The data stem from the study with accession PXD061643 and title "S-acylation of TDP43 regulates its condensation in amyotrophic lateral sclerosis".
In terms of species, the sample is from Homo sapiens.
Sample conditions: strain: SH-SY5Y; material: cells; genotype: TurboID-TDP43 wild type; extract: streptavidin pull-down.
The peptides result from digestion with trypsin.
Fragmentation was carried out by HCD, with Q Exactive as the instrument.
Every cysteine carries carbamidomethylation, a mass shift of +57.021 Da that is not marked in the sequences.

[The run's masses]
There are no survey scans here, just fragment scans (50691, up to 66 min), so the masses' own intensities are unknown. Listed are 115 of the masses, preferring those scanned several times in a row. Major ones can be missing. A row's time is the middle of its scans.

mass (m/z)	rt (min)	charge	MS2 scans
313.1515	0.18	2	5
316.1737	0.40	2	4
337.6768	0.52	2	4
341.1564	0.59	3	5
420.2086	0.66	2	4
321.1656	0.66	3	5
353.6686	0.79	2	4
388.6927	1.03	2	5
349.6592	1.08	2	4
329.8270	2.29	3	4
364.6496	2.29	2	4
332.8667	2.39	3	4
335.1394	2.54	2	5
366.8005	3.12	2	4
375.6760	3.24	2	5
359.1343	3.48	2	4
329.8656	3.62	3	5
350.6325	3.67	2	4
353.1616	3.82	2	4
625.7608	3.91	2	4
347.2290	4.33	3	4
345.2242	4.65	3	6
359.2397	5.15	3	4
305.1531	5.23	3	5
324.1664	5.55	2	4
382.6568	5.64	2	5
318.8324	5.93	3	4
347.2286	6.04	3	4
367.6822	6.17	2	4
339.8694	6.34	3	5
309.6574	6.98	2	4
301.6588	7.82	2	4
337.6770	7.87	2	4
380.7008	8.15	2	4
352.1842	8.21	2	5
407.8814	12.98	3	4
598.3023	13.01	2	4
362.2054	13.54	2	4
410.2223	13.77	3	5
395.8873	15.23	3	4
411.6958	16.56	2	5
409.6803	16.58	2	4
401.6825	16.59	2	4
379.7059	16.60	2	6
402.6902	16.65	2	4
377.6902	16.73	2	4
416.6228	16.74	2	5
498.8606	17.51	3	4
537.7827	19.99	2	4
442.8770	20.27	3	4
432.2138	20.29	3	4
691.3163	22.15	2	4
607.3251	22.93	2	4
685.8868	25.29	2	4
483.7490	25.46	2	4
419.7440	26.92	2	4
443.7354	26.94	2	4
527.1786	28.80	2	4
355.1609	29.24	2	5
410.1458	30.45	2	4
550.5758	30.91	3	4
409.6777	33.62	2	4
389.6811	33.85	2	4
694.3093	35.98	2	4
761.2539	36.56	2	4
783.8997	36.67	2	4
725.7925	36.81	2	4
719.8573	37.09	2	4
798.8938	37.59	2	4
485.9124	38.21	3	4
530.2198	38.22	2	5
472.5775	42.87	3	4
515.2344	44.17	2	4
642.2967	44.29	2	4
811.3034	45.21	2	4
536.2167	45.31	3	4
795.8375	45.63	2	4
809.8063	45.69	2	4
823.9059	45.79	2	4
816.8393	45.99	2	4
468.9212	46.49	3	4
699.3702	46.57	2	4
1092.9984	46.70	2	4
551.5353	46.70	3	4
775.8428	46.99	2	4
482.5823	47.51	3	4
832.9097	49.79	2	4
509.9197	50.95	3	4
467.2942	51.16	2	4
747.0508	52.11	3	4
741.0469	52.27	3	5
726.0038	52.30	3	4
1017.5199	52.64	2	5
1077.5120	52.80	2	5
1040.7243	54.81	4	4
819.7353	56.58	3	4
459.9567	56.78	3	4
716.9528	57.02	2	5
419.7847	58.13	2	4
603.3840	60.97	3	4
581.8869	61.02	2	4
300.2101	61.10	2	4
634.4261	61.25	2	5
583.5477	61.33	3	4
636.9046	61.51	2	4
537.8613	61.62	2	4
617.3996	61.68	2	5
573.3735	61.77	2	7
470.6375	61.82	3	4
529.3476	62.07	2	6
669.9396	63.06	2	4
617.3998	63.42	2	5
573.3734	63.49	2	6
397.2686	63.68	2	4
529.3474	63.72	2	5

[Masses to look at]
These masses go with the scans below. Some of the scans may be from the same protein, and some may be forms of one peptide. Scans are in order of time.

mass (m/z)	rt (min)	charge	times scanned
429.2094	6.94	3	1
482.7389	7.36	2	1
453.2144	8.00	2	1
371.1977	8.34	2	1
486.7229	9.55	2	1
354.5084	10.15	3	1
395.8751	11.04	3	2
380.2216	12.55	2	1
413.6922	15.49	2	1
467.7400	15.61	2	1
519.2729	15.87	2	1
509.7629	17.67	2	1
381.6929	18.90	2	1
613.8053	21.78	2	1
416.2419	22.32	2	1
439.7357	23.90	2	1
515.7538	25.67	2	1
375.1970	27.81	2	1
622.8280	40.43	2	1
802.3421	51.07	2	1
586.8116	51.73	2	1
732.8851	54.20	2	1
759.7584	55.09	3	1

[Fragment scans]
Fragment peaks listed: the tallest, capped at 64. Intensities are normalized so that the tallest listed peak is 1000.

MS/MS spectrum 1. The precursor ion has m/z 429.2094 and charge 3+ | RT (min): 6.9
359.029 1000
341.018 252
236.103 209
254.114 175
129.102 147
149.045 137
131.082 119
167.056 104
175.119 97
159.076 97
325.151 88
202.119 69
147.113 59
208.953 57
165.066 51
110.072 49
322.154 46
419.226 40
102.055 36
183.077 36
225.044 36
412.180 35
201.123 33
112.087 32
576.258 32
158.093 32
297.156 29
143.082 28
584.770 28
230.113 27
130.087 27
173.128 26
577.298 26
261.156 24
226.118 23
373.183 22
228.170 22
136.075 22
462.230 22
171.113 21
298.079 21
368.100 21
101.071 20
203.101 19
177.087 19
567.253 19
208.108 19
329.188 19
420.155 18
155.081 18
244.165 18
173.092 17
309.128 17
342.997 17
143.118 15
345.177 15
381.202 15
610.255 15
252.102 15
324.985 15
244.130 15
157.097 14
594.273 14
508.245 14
Peak labels:
- immonium E, 102.055
- immonium H, 110.072
- a2, 129.102
- y1-NH3, 130.087
- y2^2, 131.082
- y1, 147.113
- b2, 157.097
- y3-NH3^2, 173.092
- y2-NH3, 244.130
- b3-NH3, 254.114
- y2, 261.156
- y3-NH3, 345.177
- y4, 419.226
- y10^2, 508.245
- y6, 577.298
- y12-H2O^2, 584.770
Best hit: VGNHTAEGTGTNK, 99%
Protein: Double-stranded RNA-binding protein Staufen homolog 1 (STAU1, O95793)

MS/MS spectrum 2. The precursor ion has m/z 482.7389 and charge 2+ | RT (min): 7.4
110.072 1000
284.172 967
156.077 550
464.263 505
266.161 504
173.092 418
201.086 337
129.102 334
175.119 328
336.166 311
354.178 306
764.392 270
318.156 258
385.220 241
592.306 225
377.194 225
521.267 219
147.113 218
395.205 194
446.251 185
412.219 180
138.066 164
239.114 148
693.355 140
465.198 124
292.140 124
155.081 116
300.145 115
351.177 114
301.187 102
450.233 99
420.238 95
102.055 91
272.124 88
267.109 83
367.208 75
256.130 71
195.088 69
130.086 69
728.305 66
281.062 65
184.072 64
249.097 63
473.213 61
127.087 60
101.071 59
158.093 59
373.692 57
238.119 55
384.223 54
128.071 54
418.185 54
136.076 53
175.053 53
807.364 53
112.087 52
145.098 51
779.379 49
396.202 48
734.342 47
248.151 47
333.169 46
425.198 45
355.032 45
Peak labels:
- immonium E, 102.055
- immonium R-NH3, 112.087
- y1-NH3, 158.093
- a2, 173.092
- y1, 175.119
- b2, 201.086
- b3, 272.124
- y8-H2O^2, 373.692
- y4, 450.233
- y5, 521.267
- y6, 592.306
- y7, 693.355
- y8, 764.392
Best hit: AEATAASTSR, 99%
Protein: Synaptosomal-associated protein 29 (SNAP29, O95721)

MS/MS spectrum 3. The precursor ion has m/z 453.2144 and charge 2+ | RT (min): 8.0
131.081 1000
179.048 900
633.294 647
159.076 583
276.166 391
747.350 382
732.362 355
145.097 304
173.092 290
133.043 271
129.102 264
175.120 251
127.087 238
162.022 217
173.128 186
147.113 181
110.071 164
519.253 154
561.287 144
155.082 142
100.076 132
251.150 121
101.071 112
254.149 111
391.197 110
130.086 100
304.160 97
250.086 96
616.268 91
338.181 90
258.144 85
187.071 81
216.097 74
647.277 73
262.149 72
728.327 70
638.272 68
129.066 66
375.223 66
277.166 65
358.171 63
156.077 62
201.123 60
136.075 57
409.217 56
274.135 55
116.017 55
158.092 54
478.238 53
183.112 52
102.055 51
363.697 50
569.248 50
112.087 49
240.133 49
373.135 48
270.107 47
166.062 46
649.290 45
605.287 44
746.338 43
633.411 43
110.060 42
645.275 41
Peak labels:
- immonium E, 102.055
- y1-H2O, 129.102
- y1-NH3, 130.086
- a2, 131.081
- y1, 147.113
- b2, 159.076
- b3, 216.097
- y2-H2O, 258.144
- int GEGE, 373.135
- y3, 375.223
- y5, 561.287
- y7, 747.350
Best hit: SAGEGEVEK, 95%
Protein: Spliceosome-associated protein CWC27 homolog (CWC27, Q6UX04)

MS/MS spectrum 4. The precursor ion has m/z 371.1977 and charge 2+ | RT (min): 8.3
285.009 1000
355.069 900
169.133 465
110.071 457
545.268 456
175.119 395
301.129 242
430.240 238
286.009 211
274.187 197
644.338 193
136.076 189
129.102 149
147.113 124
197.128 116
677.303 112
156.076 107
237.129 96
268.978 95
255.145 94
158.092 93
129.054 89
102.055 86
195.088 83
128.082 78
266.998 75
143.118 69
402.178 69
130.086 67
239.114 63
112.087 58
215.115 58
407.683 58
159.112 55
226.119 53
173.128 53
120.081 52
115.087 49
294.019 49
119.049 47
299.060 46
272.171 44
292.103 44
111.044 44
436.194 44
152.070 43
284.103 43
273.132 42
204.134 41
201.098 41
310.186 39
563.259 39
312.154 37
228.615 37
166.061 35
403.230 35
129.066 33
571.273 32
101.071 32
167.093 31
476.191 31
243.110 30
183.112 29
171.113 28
Peak labels:
- immonium R-NH3, 112.087
- y1-NH3, 158.092
- a2, 169.133
- y1, 175.119
- b2, 197.128
- y2-NH3, 255.145
- y2, 272.171
- b3, 312.154
- y4, 430.240
- y5, 545.268
- y6, 644.338
Best hit: PVDASPR, 95%
Protein: Cytoplasmic dynein 1 light intermediate chain 1 (DYNC1LI1, Q9Y6G9)

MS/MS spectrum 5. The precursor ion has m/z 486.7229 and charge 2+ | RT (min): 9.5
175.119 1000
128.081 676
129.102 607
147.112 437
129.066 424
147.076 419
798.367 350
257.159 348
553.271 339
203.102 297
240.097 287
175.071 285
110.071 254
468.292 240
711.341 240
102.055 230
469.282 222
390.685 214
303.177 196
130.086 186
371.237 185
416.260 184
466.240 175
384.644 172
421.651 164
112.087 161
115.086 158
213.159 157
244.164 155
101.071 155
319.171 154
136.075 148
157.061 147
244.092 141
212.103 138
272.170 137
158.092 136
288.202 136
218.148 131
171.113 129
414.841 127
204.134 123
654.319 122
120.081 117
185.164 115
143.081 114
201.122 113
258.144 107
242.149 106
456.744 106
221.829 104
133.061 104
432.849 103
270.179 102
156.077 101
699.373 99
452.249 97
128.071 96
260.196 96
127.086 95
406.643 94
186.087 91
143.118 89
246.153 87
Peak labels:
- immonium R-NH3, 112.087
- immonium F, 120.081
- a2, 147.076
- b2-H2O, 157.061
- y1-NH3, 158.092
- b2, 175.071
- y1, 175.119
- b3-H2O, 244.092
- y3, 319.171
- y8-H2O^2, 390.685
- y4, 466.240
- y5, 553.271
- y6, 654.319
- y7, 711.341
- y8, 798.367
Best hit: SSSGTSFSGR, 99%
Protein: Nuclear pore complex protein Nup153 (NUP153, P49790)

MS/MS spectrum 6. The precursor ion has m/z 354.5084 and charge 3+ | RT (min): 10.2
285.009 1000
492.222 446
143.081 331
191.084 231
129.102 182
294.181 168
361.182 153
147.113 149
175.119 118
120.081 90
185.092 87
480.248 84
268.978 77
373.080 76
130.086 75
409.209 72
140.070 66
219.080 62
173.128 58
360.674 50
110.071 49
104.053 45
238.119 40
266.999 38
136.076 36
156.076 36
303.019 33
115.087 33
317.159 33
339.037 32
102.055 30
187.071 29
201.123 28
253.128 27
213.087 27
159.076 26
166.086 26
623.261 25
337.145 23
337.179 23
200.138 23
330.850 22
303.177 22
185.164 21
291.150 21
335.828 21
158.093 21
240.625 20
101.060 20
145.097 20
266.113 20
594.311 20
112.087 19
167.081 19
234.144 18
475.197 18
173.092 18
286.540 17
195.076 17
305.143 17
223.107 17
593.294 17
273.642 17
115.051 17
Peak labels:
- immonium H, 110.071
- y1, 156.076
- y2, 253.128
- y5^2, 273.642
- y6^2, 317.159
- y7^2, 360.674
Best hit: NNISSGHVPH, 50%
Protein: Double-stranded RNA-binding protein Staufen homolog 1 (STAU1, O95793), if the peptide is right

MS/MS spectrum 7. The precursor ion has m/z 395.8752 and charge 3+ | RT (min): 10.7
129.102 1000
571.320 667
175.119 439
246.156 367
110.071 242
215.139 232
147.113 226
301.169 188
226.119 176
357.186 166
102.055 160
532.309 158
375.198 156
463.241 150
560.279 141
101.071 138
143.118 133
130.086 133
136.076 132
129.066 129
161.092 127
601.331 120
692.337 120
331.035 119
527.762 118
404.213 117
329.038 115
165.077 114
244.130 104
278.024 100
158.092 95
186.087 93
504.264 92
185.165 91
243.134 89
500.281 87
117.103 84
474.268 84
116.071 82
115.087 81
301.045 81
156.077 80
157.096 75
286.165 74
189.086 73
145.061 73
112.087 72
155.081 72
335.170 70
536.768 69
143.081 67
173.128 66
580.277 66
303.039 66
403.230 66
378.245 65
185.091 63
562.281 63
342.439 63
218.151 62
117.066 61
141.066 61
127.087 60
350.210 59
Peak labels:
- immonium E, 102.055
- immonium R-NH3, 112.087
- y1-NH3, 158.092
- y1, 175.119
- a2, 215.139
- b2, 243.134
- y5^2, 286.165
- y6^2, 350.210
- y3, 403.230
- y8-H2O^2, 463.241
- y4, 474.268
- y9-H2O^2, 527.762
- y9^2, 536.768
- y5, 571.320
Best hit: LEEDKPAVER, 99%
Protein: U3 small nucleolar RNA-associated protein 18 homolog (UTP18, Q9Y5J1)

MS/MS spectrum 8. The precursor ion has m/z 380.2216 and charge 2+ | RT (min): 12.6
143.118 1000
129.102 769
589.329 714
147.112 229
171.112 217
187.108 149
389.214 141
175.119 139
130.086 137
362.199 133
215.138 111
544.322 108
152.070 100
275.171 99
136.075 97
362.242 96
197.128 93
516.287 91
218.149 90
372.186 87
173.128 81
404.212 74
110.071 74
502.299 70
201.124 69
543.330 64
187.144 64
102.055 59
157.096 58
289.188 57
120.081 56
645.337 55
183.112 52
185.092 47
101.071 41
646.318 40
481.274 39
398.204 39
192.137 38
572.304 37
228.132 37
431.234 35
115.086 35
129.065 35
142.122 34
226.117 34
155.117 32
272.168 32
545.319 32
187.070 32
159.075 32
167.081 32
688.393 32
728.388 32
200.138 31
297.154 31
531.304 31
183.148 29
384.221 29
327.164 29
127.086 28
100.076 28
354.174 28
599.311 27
Peak labels:
- int GA-CO, 101.071
- int GA, 129.065
- y1-H2O, 129.102
- y1-NH3, 130.086
- a2, 143.118
- y1, 147.112
- b2, 171.112
- int VS, 187.108
- y2-H2O, 200.138
- y2-NH3, 201.124
- y2, 218.149
- int LN, 228.132
- y3, 275.171
- y4-NH3, 372.186
- y4, 389.214
- y5, 502.299
- y6-NH3, 572.304
- y6, 589.329
- y7, 688.393
Best hit: AVSLNGAK, 99%
Protein: Filamin-A (FLNA, P21333)

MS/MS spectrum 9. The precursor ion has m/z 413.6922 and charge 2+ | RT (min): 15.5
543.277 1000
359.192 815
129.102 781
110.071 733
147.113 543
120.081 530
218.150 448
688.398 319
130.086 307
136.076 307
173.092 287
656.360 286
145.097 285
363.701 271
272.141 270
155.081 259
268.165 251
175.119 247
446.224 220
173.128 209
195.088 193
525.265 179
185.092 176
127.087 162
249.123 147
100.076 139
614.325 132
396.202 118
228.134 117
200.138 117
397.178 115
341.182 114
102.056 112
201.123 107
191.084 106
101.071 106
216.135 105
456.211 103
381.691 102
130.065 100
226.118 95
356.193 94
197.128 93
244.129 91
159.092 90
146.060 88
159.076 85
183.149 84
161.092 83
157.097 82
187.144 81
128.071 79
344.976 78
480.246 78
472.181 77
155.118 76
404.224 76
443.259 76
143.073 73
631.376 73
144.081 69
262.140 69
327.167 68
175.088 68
Peak labels:
- immonium Q, 101.071
- immonium F, 120.081
- y1-H2O, 129.102
- y1-NH3, 130.086
- y1, 147.113
- b2-CH4SO, 155.081
- a2, 191.084
- y2-H2O, 200.138
- y2-NH3, 201.123
- y2, 218.150
- precursor-CH4SO^2, 381.691
- y4, 480.246
Best hit: M(ox)AQFDAK, 98%
Protein: Elongation factor 1-gamma (EEF1G, P26641)

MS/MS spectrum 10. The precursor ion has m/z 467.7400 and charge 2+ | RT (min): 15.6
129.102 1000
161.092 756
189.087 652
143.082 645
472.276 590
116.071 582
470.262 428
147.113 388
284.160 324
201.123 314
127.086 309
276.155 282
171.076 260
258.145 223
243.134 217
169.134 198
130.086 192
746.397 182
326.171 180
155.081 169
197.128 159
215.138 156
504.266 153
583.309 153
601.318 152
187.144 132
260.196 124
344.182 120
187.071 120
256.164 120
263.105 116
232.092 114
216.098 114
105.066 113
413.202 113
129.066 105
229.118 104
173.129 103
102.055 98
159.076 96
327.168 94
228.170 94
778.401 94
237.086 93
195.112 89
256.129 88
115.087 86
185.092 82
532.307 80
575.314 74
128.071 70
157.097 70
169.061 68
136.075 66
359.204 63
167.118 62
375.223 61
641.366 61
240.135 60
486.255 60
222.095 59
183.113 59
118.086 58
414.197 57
Peak labels:
- immonium E, 102.055
- y1-H2O, 129.102
- y1-NH3, 130.086
- y1, 147.113
- a2, 161.092
- b2-H2O, 171.076
- b2, 189.087
- y2, 260.196
- b3-H2O, 284.160
- int TIE-H2O, 326.171
- int TIE, 344.182
- y3, 375.223
- b4-H2O, 413.202
- y4-H2O, 486.255
- y4, 504.266
- y6, 746.397
Best hit: STIEEDLK, 98%
Protein: Signal-induced proliferation-associated 1-like protein 1 (SIPA1L1, O43166)

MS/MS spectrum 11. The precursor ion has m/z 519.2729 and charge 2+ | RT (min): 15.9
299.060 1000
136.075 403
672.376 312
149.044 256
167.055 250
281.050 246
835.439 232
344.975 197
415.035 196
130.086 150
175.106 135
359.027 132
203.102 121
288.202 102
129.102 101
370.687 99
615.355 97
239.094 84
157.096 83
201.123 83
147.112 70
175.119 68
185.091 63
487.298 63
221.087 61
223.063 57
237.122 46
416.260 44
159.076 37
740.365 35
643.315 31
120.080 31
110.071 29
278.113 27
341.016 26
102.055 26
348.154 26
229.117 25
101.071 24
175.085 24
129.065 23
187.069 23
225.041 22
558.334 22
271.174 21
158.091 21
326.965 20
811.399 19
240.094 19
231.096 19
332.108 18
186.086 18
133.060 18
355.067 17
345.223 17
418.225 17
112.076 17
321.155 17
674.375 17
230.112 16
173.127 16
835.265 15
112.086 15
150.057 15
Peak labels:
- immonium R-NH3, 112.086
- immonium Y, 136.075
- y1-NH3, 158.091
- a2, 175.106
- y1, 175.119
- b2-H2O, 185.091
- int GGA, 186.086
- b2, 203.102
- int YGG, 278.113
- y3, 345.223
- b3-H2O, 348.154
- y4, 416.260
- y9^2, 418.225
- y5, 487.298
- y6, 558.334
- y7, 615.355
- y8, 672.376
- y9, 835.439
Best hit: TTYGGAAAAVR, 99%
Protein: Nuclear pore complex protein Nup153 (NUP153, P49790)

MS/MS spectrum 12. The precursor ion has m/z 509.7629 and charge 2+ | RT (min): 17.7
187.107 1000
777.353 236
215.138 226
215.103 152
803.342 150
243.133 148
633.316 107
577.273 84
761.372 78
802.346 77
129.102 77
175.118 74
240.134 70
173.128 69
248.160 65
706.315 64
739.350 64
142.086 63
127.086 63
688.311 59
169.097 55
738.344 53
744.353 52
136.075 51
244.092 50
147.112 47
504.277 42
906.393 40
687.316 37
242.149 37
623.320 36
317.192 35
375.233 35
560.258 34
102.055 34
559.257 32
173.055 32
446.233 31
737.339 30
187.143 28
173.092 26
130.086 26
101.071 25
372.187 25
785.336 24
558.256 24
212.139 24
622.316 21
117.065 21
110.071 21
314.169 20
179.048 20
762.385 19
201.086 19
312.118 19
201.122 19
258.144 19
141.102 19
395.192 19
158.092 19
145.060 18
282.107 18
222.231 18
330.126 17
Peak labels:
- immonium Q, 101.071
- immonium E, 102.055
- a2, 117.065
- b2, 145.060
- y1-NH3, 158.092
- y1, 175.118
- b3-H2O, 240.134
- b3, 258.144
- y6-H2O^2, 372.187
- y3, 375.233
- y4, 504.277
- y5, 633.316
- y6-NH3, 744.353
- y6, 761.372
Best hit: GSLQEESLR, 90%
Protein: Heat shock 70 kDa protein 6 (HSPA6, P17066)

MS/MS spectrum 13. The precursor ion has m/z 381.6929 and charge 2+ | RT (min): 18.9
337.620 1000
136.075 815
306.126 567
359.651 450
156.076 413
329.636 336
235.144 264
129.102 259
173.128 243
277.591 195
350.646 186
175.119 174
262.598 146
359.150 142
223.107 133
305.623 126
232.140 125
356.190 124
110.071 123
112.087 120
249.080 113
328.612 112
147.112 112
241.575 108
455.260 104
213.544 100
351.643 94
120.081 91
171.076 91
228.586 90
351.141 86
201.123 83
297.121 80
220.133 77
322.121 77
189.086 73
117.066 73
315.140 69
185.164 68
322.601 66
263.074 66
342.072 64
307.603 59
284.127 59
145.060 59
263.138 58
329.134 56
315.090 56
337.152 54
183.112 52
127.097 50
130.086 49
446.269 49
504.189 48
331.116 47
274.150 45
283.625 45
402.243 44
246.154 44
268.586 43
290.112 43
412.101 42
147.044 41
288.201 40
Peak labels:
- immonium H, 110.071
- a2, 117.066
- immonium Y, 136.075
- b2, 145.060
- y1, 156.076
- b3-H2O, 290.112
- y3, 356.190
- y4, 455.260
Best hit: GSYVSIH, 30%
Protein: Spliceosome RNA helicase DDX39B (DDX39B, Q13838) (or a close relative), if the peptide is right

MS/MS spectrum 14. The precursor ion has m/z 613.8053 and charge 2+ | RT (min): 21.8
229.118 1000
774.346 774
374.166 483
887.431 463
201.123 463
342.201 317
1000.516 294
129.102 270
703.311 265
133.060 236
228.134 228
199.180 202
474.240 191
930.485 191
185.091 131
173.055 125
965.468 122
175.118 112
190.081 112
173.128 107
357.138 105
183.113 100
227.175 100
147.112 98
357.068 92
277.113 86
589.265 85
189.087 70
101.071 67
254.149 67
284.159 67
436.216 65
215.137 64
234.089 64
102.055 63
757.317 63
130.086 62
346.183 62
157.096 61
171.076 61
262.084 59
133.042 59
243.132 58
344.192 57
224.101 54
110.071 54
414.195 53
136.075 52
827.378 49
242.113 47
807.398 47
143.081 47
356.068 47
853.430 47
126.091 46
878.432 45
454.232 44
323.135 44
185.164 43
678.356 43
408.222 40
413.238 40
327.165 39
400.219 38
Peak labels:
- immonium Q, 101.071
- immonium E, 102.055
- y1, 133.060
- y2-NH3, 173.055
- a2, 173.128
- b2-H2O, 183.113
- y2, 190.081
- b2, 201.123
- int PSG-H2O, 224.101
- int PSG, 242.113
- b3-H2O, 254.149
- y3, 277.113
- y4-NH3, 357.138
- y4, 374.166
- b4, 400.219
- b9, 853.430
Best hit: VTAQGPGLEPSGN, 99%
Protein: Filamin-A (FLNA, P21333)

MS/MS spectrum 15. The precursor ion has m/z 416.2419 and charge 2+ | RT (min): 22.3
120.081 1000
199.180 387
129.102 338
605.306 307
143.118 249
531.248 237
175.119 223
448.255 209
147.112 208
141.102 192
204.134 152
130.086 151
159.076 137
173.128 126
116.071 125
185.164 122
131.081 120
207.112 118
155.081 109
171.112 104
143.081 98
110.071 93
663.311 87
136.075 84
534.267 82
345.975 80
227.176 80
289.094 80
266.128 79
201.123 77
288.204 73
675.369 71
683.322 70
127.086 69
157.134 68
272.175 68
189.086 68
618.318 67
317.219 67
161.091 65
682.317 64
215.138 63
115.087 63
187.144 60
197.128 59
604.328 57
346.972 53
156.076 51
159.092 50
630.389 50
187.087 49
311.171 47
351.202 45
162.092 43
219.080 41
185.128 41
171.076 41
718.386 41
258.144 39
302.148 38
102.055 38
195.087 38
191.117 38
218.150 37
Peak labels:
- y1-H2O, 129.102
- y1-NH3, 130.086
- y1, 147.112
- a2, 199.180
- y2, 204.134
- b2, 227.176
- int AGC, 289.094
- y3, 317.219
- y5, 534.267
- y6, 605.306
- y7, 718.386
Best hit: LIAGCIGK, 85%

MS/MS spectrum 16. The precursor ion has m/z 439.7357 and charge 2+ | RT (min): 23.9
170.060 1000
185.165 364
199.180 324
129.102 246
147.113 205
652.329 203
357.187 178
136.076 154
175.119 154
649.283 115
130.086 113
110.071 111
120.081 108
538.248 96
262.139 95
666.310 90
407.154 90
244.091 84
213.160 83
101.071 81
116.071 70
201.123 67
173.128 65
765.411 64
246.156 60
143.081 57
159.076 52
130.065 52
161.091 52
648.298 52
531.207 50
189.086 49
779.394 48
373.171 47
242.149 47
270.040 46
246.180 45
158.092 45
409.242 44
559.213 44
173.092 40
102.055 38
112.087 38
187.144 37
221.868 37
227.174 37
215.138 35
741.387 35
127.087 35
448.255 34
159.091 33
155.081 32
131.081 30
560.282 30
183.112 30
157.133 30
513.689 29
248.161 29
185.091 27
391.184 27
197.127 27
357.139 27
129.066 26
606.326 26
Peak labels:
- immonium Q, 101.071
- immonium E, 102.055
- immonium F, 120.081
- y1-H2O, 129.102
- y1-NH3, 130.086
- y1, 147.113
- a2, 185.165
- b2, 213.160
- y2, 262.139
- y3-H2O, 373.171
- y3, 391.184
- y4, 538.248
- y5-H2O, 648.298
- y5-NH3, 649.283
- y5, 666.310
- y6, 779.394
Best hit: VLQFEDK, 99%
Protein: Spliceosome-associated protein CWC27 homolog (CWC27, Q6UX04)

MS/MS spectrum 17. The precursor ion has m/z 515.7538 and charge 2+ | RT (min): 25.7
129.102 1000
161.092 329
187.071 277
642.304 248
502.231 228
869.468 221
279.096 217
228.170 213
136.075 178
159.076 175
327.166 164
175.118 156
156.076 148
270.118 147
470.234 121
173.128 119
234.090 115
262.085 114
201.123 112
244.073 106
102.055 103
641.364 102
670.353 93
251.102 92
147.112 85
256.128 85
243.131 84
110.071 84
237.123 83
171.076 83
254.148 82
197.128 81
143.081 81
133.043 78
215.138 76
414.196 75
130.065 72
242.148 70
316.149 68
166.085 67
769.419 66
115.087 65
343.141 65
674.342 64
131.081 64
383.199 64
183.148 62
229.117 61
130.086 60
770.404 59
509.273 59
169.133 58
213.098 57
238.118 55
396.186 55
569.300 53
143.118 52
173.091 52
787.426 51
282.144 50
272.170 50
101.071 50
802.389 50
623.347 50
Peak labels:
- immonium H, 110.071
- a1, 133.043
- y1, 156.076
- y2, 213.098
- a2, 234.090
- b2-H2O, 244.073
- b2, 262.085
- y3, 270.118
- b3-H2O, 343.141
- y4, 383.199
- y5, 470.234
- y6, 569.300
- y7, 670.353
- y8, 769.419
Best hit: CTVTVSIGGH, 99%
Protein: Filamin-A (FLNA, P21333)

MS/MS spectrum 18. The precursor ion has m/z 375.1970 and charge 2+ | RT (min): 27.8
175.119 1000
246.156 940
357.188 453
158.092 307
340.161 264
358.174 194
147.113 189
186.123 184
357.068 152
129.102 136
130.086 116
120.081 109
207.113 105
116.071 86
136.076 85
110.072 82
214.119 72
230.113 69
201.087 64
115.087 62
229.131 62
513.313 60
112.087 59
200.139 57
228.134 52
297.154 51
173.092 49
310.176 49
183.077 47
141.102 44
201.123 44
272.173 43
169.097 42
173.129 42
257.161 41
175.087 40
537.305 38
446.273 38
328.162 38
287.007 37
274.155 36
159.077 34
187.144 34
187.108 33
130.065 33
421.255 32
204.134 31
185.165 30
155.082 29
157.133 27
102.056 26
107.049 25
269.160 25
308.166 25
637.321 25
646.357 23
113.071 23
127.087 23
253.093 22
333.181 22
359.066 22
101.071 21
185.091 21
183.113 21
Peak labels:
- immonium E, 102.056
- y1-H2O, 129.102
- y1-NH3, 130.086
- y1, 147.113
- b2-NH3, 183.113
- y2-H2O, 186.123
- y2-NH3, 187.108
- b2, 200.139
- y2, 204.134
- b3-H2O, 297.154
- y3, 333.181
Best hit: KADTEGK via the M+1 peak, 30%
Protein: Mediator of RNA polymerase II transcription subunit 1 (MED1, Q15648), if the peptide is right

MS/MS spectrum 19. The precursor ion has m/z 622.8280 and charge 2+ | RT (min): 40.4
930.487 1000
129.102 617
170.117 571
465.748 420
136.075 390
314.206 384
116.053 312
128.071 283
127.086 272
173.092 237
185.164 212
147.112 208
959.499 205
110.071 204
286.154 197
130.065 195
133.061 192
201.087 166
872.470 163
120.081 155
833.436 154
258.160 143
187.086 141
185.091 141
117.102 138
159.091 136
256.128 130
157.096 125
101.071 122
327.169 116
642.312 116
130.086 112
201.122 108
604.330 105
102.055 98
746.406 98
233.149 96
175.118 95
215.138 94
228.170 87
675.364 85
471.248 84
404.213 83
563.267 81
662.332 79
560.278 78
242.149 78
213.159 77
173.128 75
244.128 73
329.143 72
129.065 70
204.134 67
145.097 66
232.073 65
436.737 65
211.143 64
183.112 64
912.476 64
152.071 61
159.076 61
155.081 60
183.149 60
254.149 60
Peak labels:
- immonium E, 102.055
- y1-H2O, 129.102
- y1-NH3, 130.086
- y1, 147.112
- immonium W, 159.091
- y2, 204.134
- a2, 258.160
- b2, 286.154
- y8^2, 436.737
- y9-H2O^2, 471.248
- y5, 563.267
- y6, 662.332
- y8, 872.470
- b8, 912.476
- y9, 959.499
Best hit: VWSPLVTEEGK, 99%
Protein: PDZ and LIM domain protein 1 (PDLIM1, O00151)

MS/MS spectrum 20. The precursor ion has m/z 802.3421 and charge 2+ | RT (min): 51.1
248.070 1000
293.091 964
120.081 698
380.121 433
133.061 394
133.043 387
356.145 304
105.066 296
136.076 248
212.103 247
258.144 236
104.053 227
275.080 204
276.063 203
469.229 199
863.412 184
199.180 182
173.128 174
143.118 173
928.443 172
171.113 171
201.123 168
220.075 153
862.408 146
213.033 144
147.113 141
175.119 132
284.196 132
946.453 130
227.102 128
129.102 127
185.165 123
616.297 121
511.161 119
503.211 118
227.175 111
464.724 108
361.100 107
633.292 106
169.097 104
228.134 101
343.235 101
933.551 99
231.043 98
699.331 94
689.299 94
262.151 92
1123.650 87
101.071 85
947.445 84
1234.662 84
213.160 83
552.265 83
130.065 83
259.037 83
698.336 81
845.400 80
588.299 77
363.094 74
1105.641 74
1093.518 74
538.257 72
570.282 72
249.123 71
Peak labels:
- immonium Q, 101.071
- immonium M, 104.053
- immonium F, 120.081
- immonium C(cam), 133.043
- y1, 133.061
- y2-H2O, 275.080
- y2-NH3, 276.063
- y2, 293.091
- int PEE, 356.145
- y3-NH3, 363.094
- y3, 380.121
- int PEEL, 469.229
- b4, 503.211
- y4, 511.161
- a5, 588.299
- b5, 616.297
- int PEELTQ, 698.336
- b6-H2O, 699.331
- b7, 845.400
- b8-H2O, 928.443
- b8, 946.453
- b9, 1093.518
Best hit: FPEELTQTFMSCN, 99%
Protein: Elongation factor 1-gamma (EEF1G, P26641)

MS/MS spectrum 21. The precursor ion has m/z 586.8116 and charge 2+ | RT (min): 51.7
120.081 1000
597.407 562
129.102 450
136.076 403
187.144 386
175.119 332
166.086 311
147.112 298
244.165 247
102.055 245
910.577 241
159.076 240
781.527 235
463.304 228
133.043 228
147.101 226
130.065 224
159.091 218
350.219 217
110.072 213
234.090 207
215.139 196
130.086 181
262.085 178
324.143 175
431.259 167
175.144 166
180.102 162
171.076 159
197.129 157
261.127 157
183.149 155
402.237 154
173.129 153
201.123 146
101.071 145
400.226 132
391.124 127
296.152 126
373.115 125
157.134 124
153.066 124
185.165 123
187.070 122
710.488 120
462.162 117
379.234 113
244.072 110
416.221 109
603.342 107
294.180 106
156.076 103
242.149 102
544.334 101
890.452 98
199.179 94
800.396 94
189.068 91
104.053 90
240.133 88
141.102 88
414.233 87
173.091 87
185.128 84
Peak labels:
- immonium H, 110.072
- immonium F, 120.081
- immonium C(cam), 133.043
- y1, 166.086
- a2, 185.165
- b3, 350.219
- b4, 463.304
- b8-H2O, 890.452
Best hit: LVHLPSCTVF, 50%
Protein: U3 small nucleolar RNA-associated protein 18 homolog (UTP18, Q9Y5J1), if the peptide is right

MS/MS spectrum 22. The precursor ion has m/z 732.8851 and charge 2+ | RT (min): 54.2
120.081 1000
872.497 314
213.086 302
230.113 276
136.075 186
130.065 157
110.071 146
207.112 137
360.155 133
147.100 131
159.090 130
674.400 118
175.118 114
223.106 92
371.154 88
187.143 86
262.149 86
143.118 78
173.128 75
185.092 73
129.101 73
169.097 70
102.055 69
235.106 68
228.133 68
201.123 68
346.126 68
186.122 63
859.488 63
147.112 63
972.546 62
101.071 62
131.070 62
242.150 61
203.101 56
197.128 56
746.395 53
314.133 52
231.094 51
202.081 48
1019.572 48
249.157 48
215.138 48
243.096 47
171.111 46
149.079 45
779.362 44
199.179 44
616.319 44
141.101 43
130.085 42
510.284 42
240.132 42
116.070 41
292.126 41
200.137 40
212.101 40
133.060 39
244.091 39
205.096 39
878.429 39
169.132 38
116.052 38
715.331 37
Peak labels:
- immonium E, 102.055
- immonium F, 120.081
- y1, 175.118
- a2, 203.101
- b2-H2O, 213.086
- b2, 231.094
- b3, 346.126
- y6, 746.395
- y7, 859.488
Best hit: TEDFIIDTLELR, 90%
Protein: Exosome complex component 10 (EXOSC10, Q01780)

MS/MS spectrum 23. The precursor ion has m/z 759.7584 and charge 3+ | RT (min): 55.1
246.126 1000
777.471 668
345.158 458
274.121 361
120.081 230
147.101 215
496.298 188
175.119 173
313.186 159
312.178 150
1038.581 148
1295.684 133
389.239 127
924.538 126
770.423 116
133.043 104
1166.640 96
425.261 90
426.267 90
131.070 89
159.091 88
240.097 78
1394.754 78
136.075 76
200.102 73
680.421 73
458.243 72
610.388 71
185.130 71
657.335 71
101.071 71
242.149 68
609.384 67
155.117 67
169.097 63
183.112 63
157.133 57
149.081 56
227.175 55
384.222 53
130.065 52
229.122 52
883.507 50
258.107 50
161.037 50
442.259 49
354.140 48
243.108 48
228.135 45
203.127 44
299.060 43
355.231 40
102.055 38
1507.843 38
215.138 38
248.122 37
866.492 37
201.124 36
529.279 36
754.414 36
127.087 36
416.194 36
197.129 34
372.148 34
Peak labels:
- immonium Q, 101.071
- immonium E, 102.055
- immonium F, 120.081
- a1, 133.043
- int IA-CO, 157.133
- int PA, 169.097
- y1, 175.119
- int IA, 185.130
- int AQ, 200.102
- int LL, 227.175
- int EQ-H2O, 240.097
- int QL, 242.149
- int QN, 243.108
- a2, 246.126
- int EQ, 258.107
- b2, 274.121
- y2, 312.178
- int LAQ, 313.186
- b3, 345.158
- int EQN-H2O, 354.140
- int QLL, 355.231
- int EQN, 372.148
- int ALAQ, 384.222
- y7^2, 389.239
- y3, 425.261
- int LAQL, 426.267
- b4, 458.243
- y4, 496.298
- b5, 529.279
- y5, 609.384
- b6, 657.335
- y6, 680.421
- y13^2, 754.414
- b7, 770.423
- y7, 777.471
- b8, 883.507
- y8, 924.538
- y9, 1038.581
- y10, 1166.640
- y11, 1295.684
- y12, 1394.754
- y13, 1507.843
Best hit: CIALAQLLVEQNFPAIAIHR, 99%
Protein: Spliceosome RNA helicase DDX39B (DDX39B, Q13838)

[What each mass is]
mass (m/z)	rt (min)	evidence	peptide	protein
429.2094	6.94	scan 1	VGNHTAEGTGTNK	STAU1
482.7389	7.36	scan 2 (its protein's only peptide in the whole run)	AEATAASTSR	SNAP29 (rests on one peptide)
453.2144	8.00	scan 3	SAGEGEVEK	CWC27
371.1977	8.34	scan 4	PVDASPR	DYNC1LI1
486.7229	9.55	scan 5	SSSGTSFSGR	NUP153
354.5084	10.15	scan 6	NNISSGHVPH (only a guess)	STAU1, if the peptide is right
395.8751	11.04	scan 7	LEEDKPAVER	UTP18
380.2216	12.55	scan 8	AVSLNGAK	FLNA
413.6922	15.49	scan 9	M(ox)AQFDAK	EEF1G
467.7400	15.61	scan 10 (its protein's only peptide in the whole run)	STIEEDLK	SIPA1L1 (rests on one peptide)
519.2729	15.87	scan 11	TTYGGAAAAVR	NUP153
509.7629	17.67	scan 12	GSLQEESLR	HSPA6
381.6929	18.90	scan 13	GSYVSIH (only a guess)	DDX39B (or a close relative), if the peptide is right
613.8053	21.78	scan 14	VTAQGPGLEPSGN	FLNA
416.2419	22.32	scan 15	LIAGCIGK	-
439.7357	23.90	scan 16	VLQFEDK	CWC27
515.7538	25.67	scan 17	CTVTVSIGGH	FLNA
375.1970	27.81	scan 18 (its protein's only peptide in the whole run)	KADTEGK via the M+1 peak (only a guess)	MED1, if the peptide is right (rests on one peptide)
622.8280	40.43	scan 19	VWSPLVTEEGK	PDLIM1
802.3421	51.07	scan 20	FPEELTQTFMSCN	EEF1G
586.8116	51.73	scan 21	LVHLPSCTVF (uncertain)	UTP18, if the peptide is right
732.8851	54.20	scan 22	TEDFIIDTLELR	EXOSC10
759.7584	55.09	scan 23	CIALAQLLVEQNFPAIAIHR	DDX39B

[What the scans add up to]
- Scans 3 and 16: 2 peptides of Spliceosome-associated protein CWC27 homolog (CWC27, Q6UX04). These scans cover residues 299-307 and 423-429 of its 472 residues.
- Scans 5 and 11: 2 peptides of Nuclear pore complex protein Nup153 (NUP153, P49790). These scans cover residues 264-274 and 1456-1465 of its 1475 residues.
- Scans 8, 14 and 17: 3 peptides of Filamin-A (FLNA, P21333). These scans cover residues 384-396, 1645-1654 and 2354-2361 of its 2647 residues.
- Scans 9 and 20: 2 peptides of Elongation factor 1-gamma (EEF1G, P26641). These scans cover residues 213-219 and 328-340 of its 437 residues.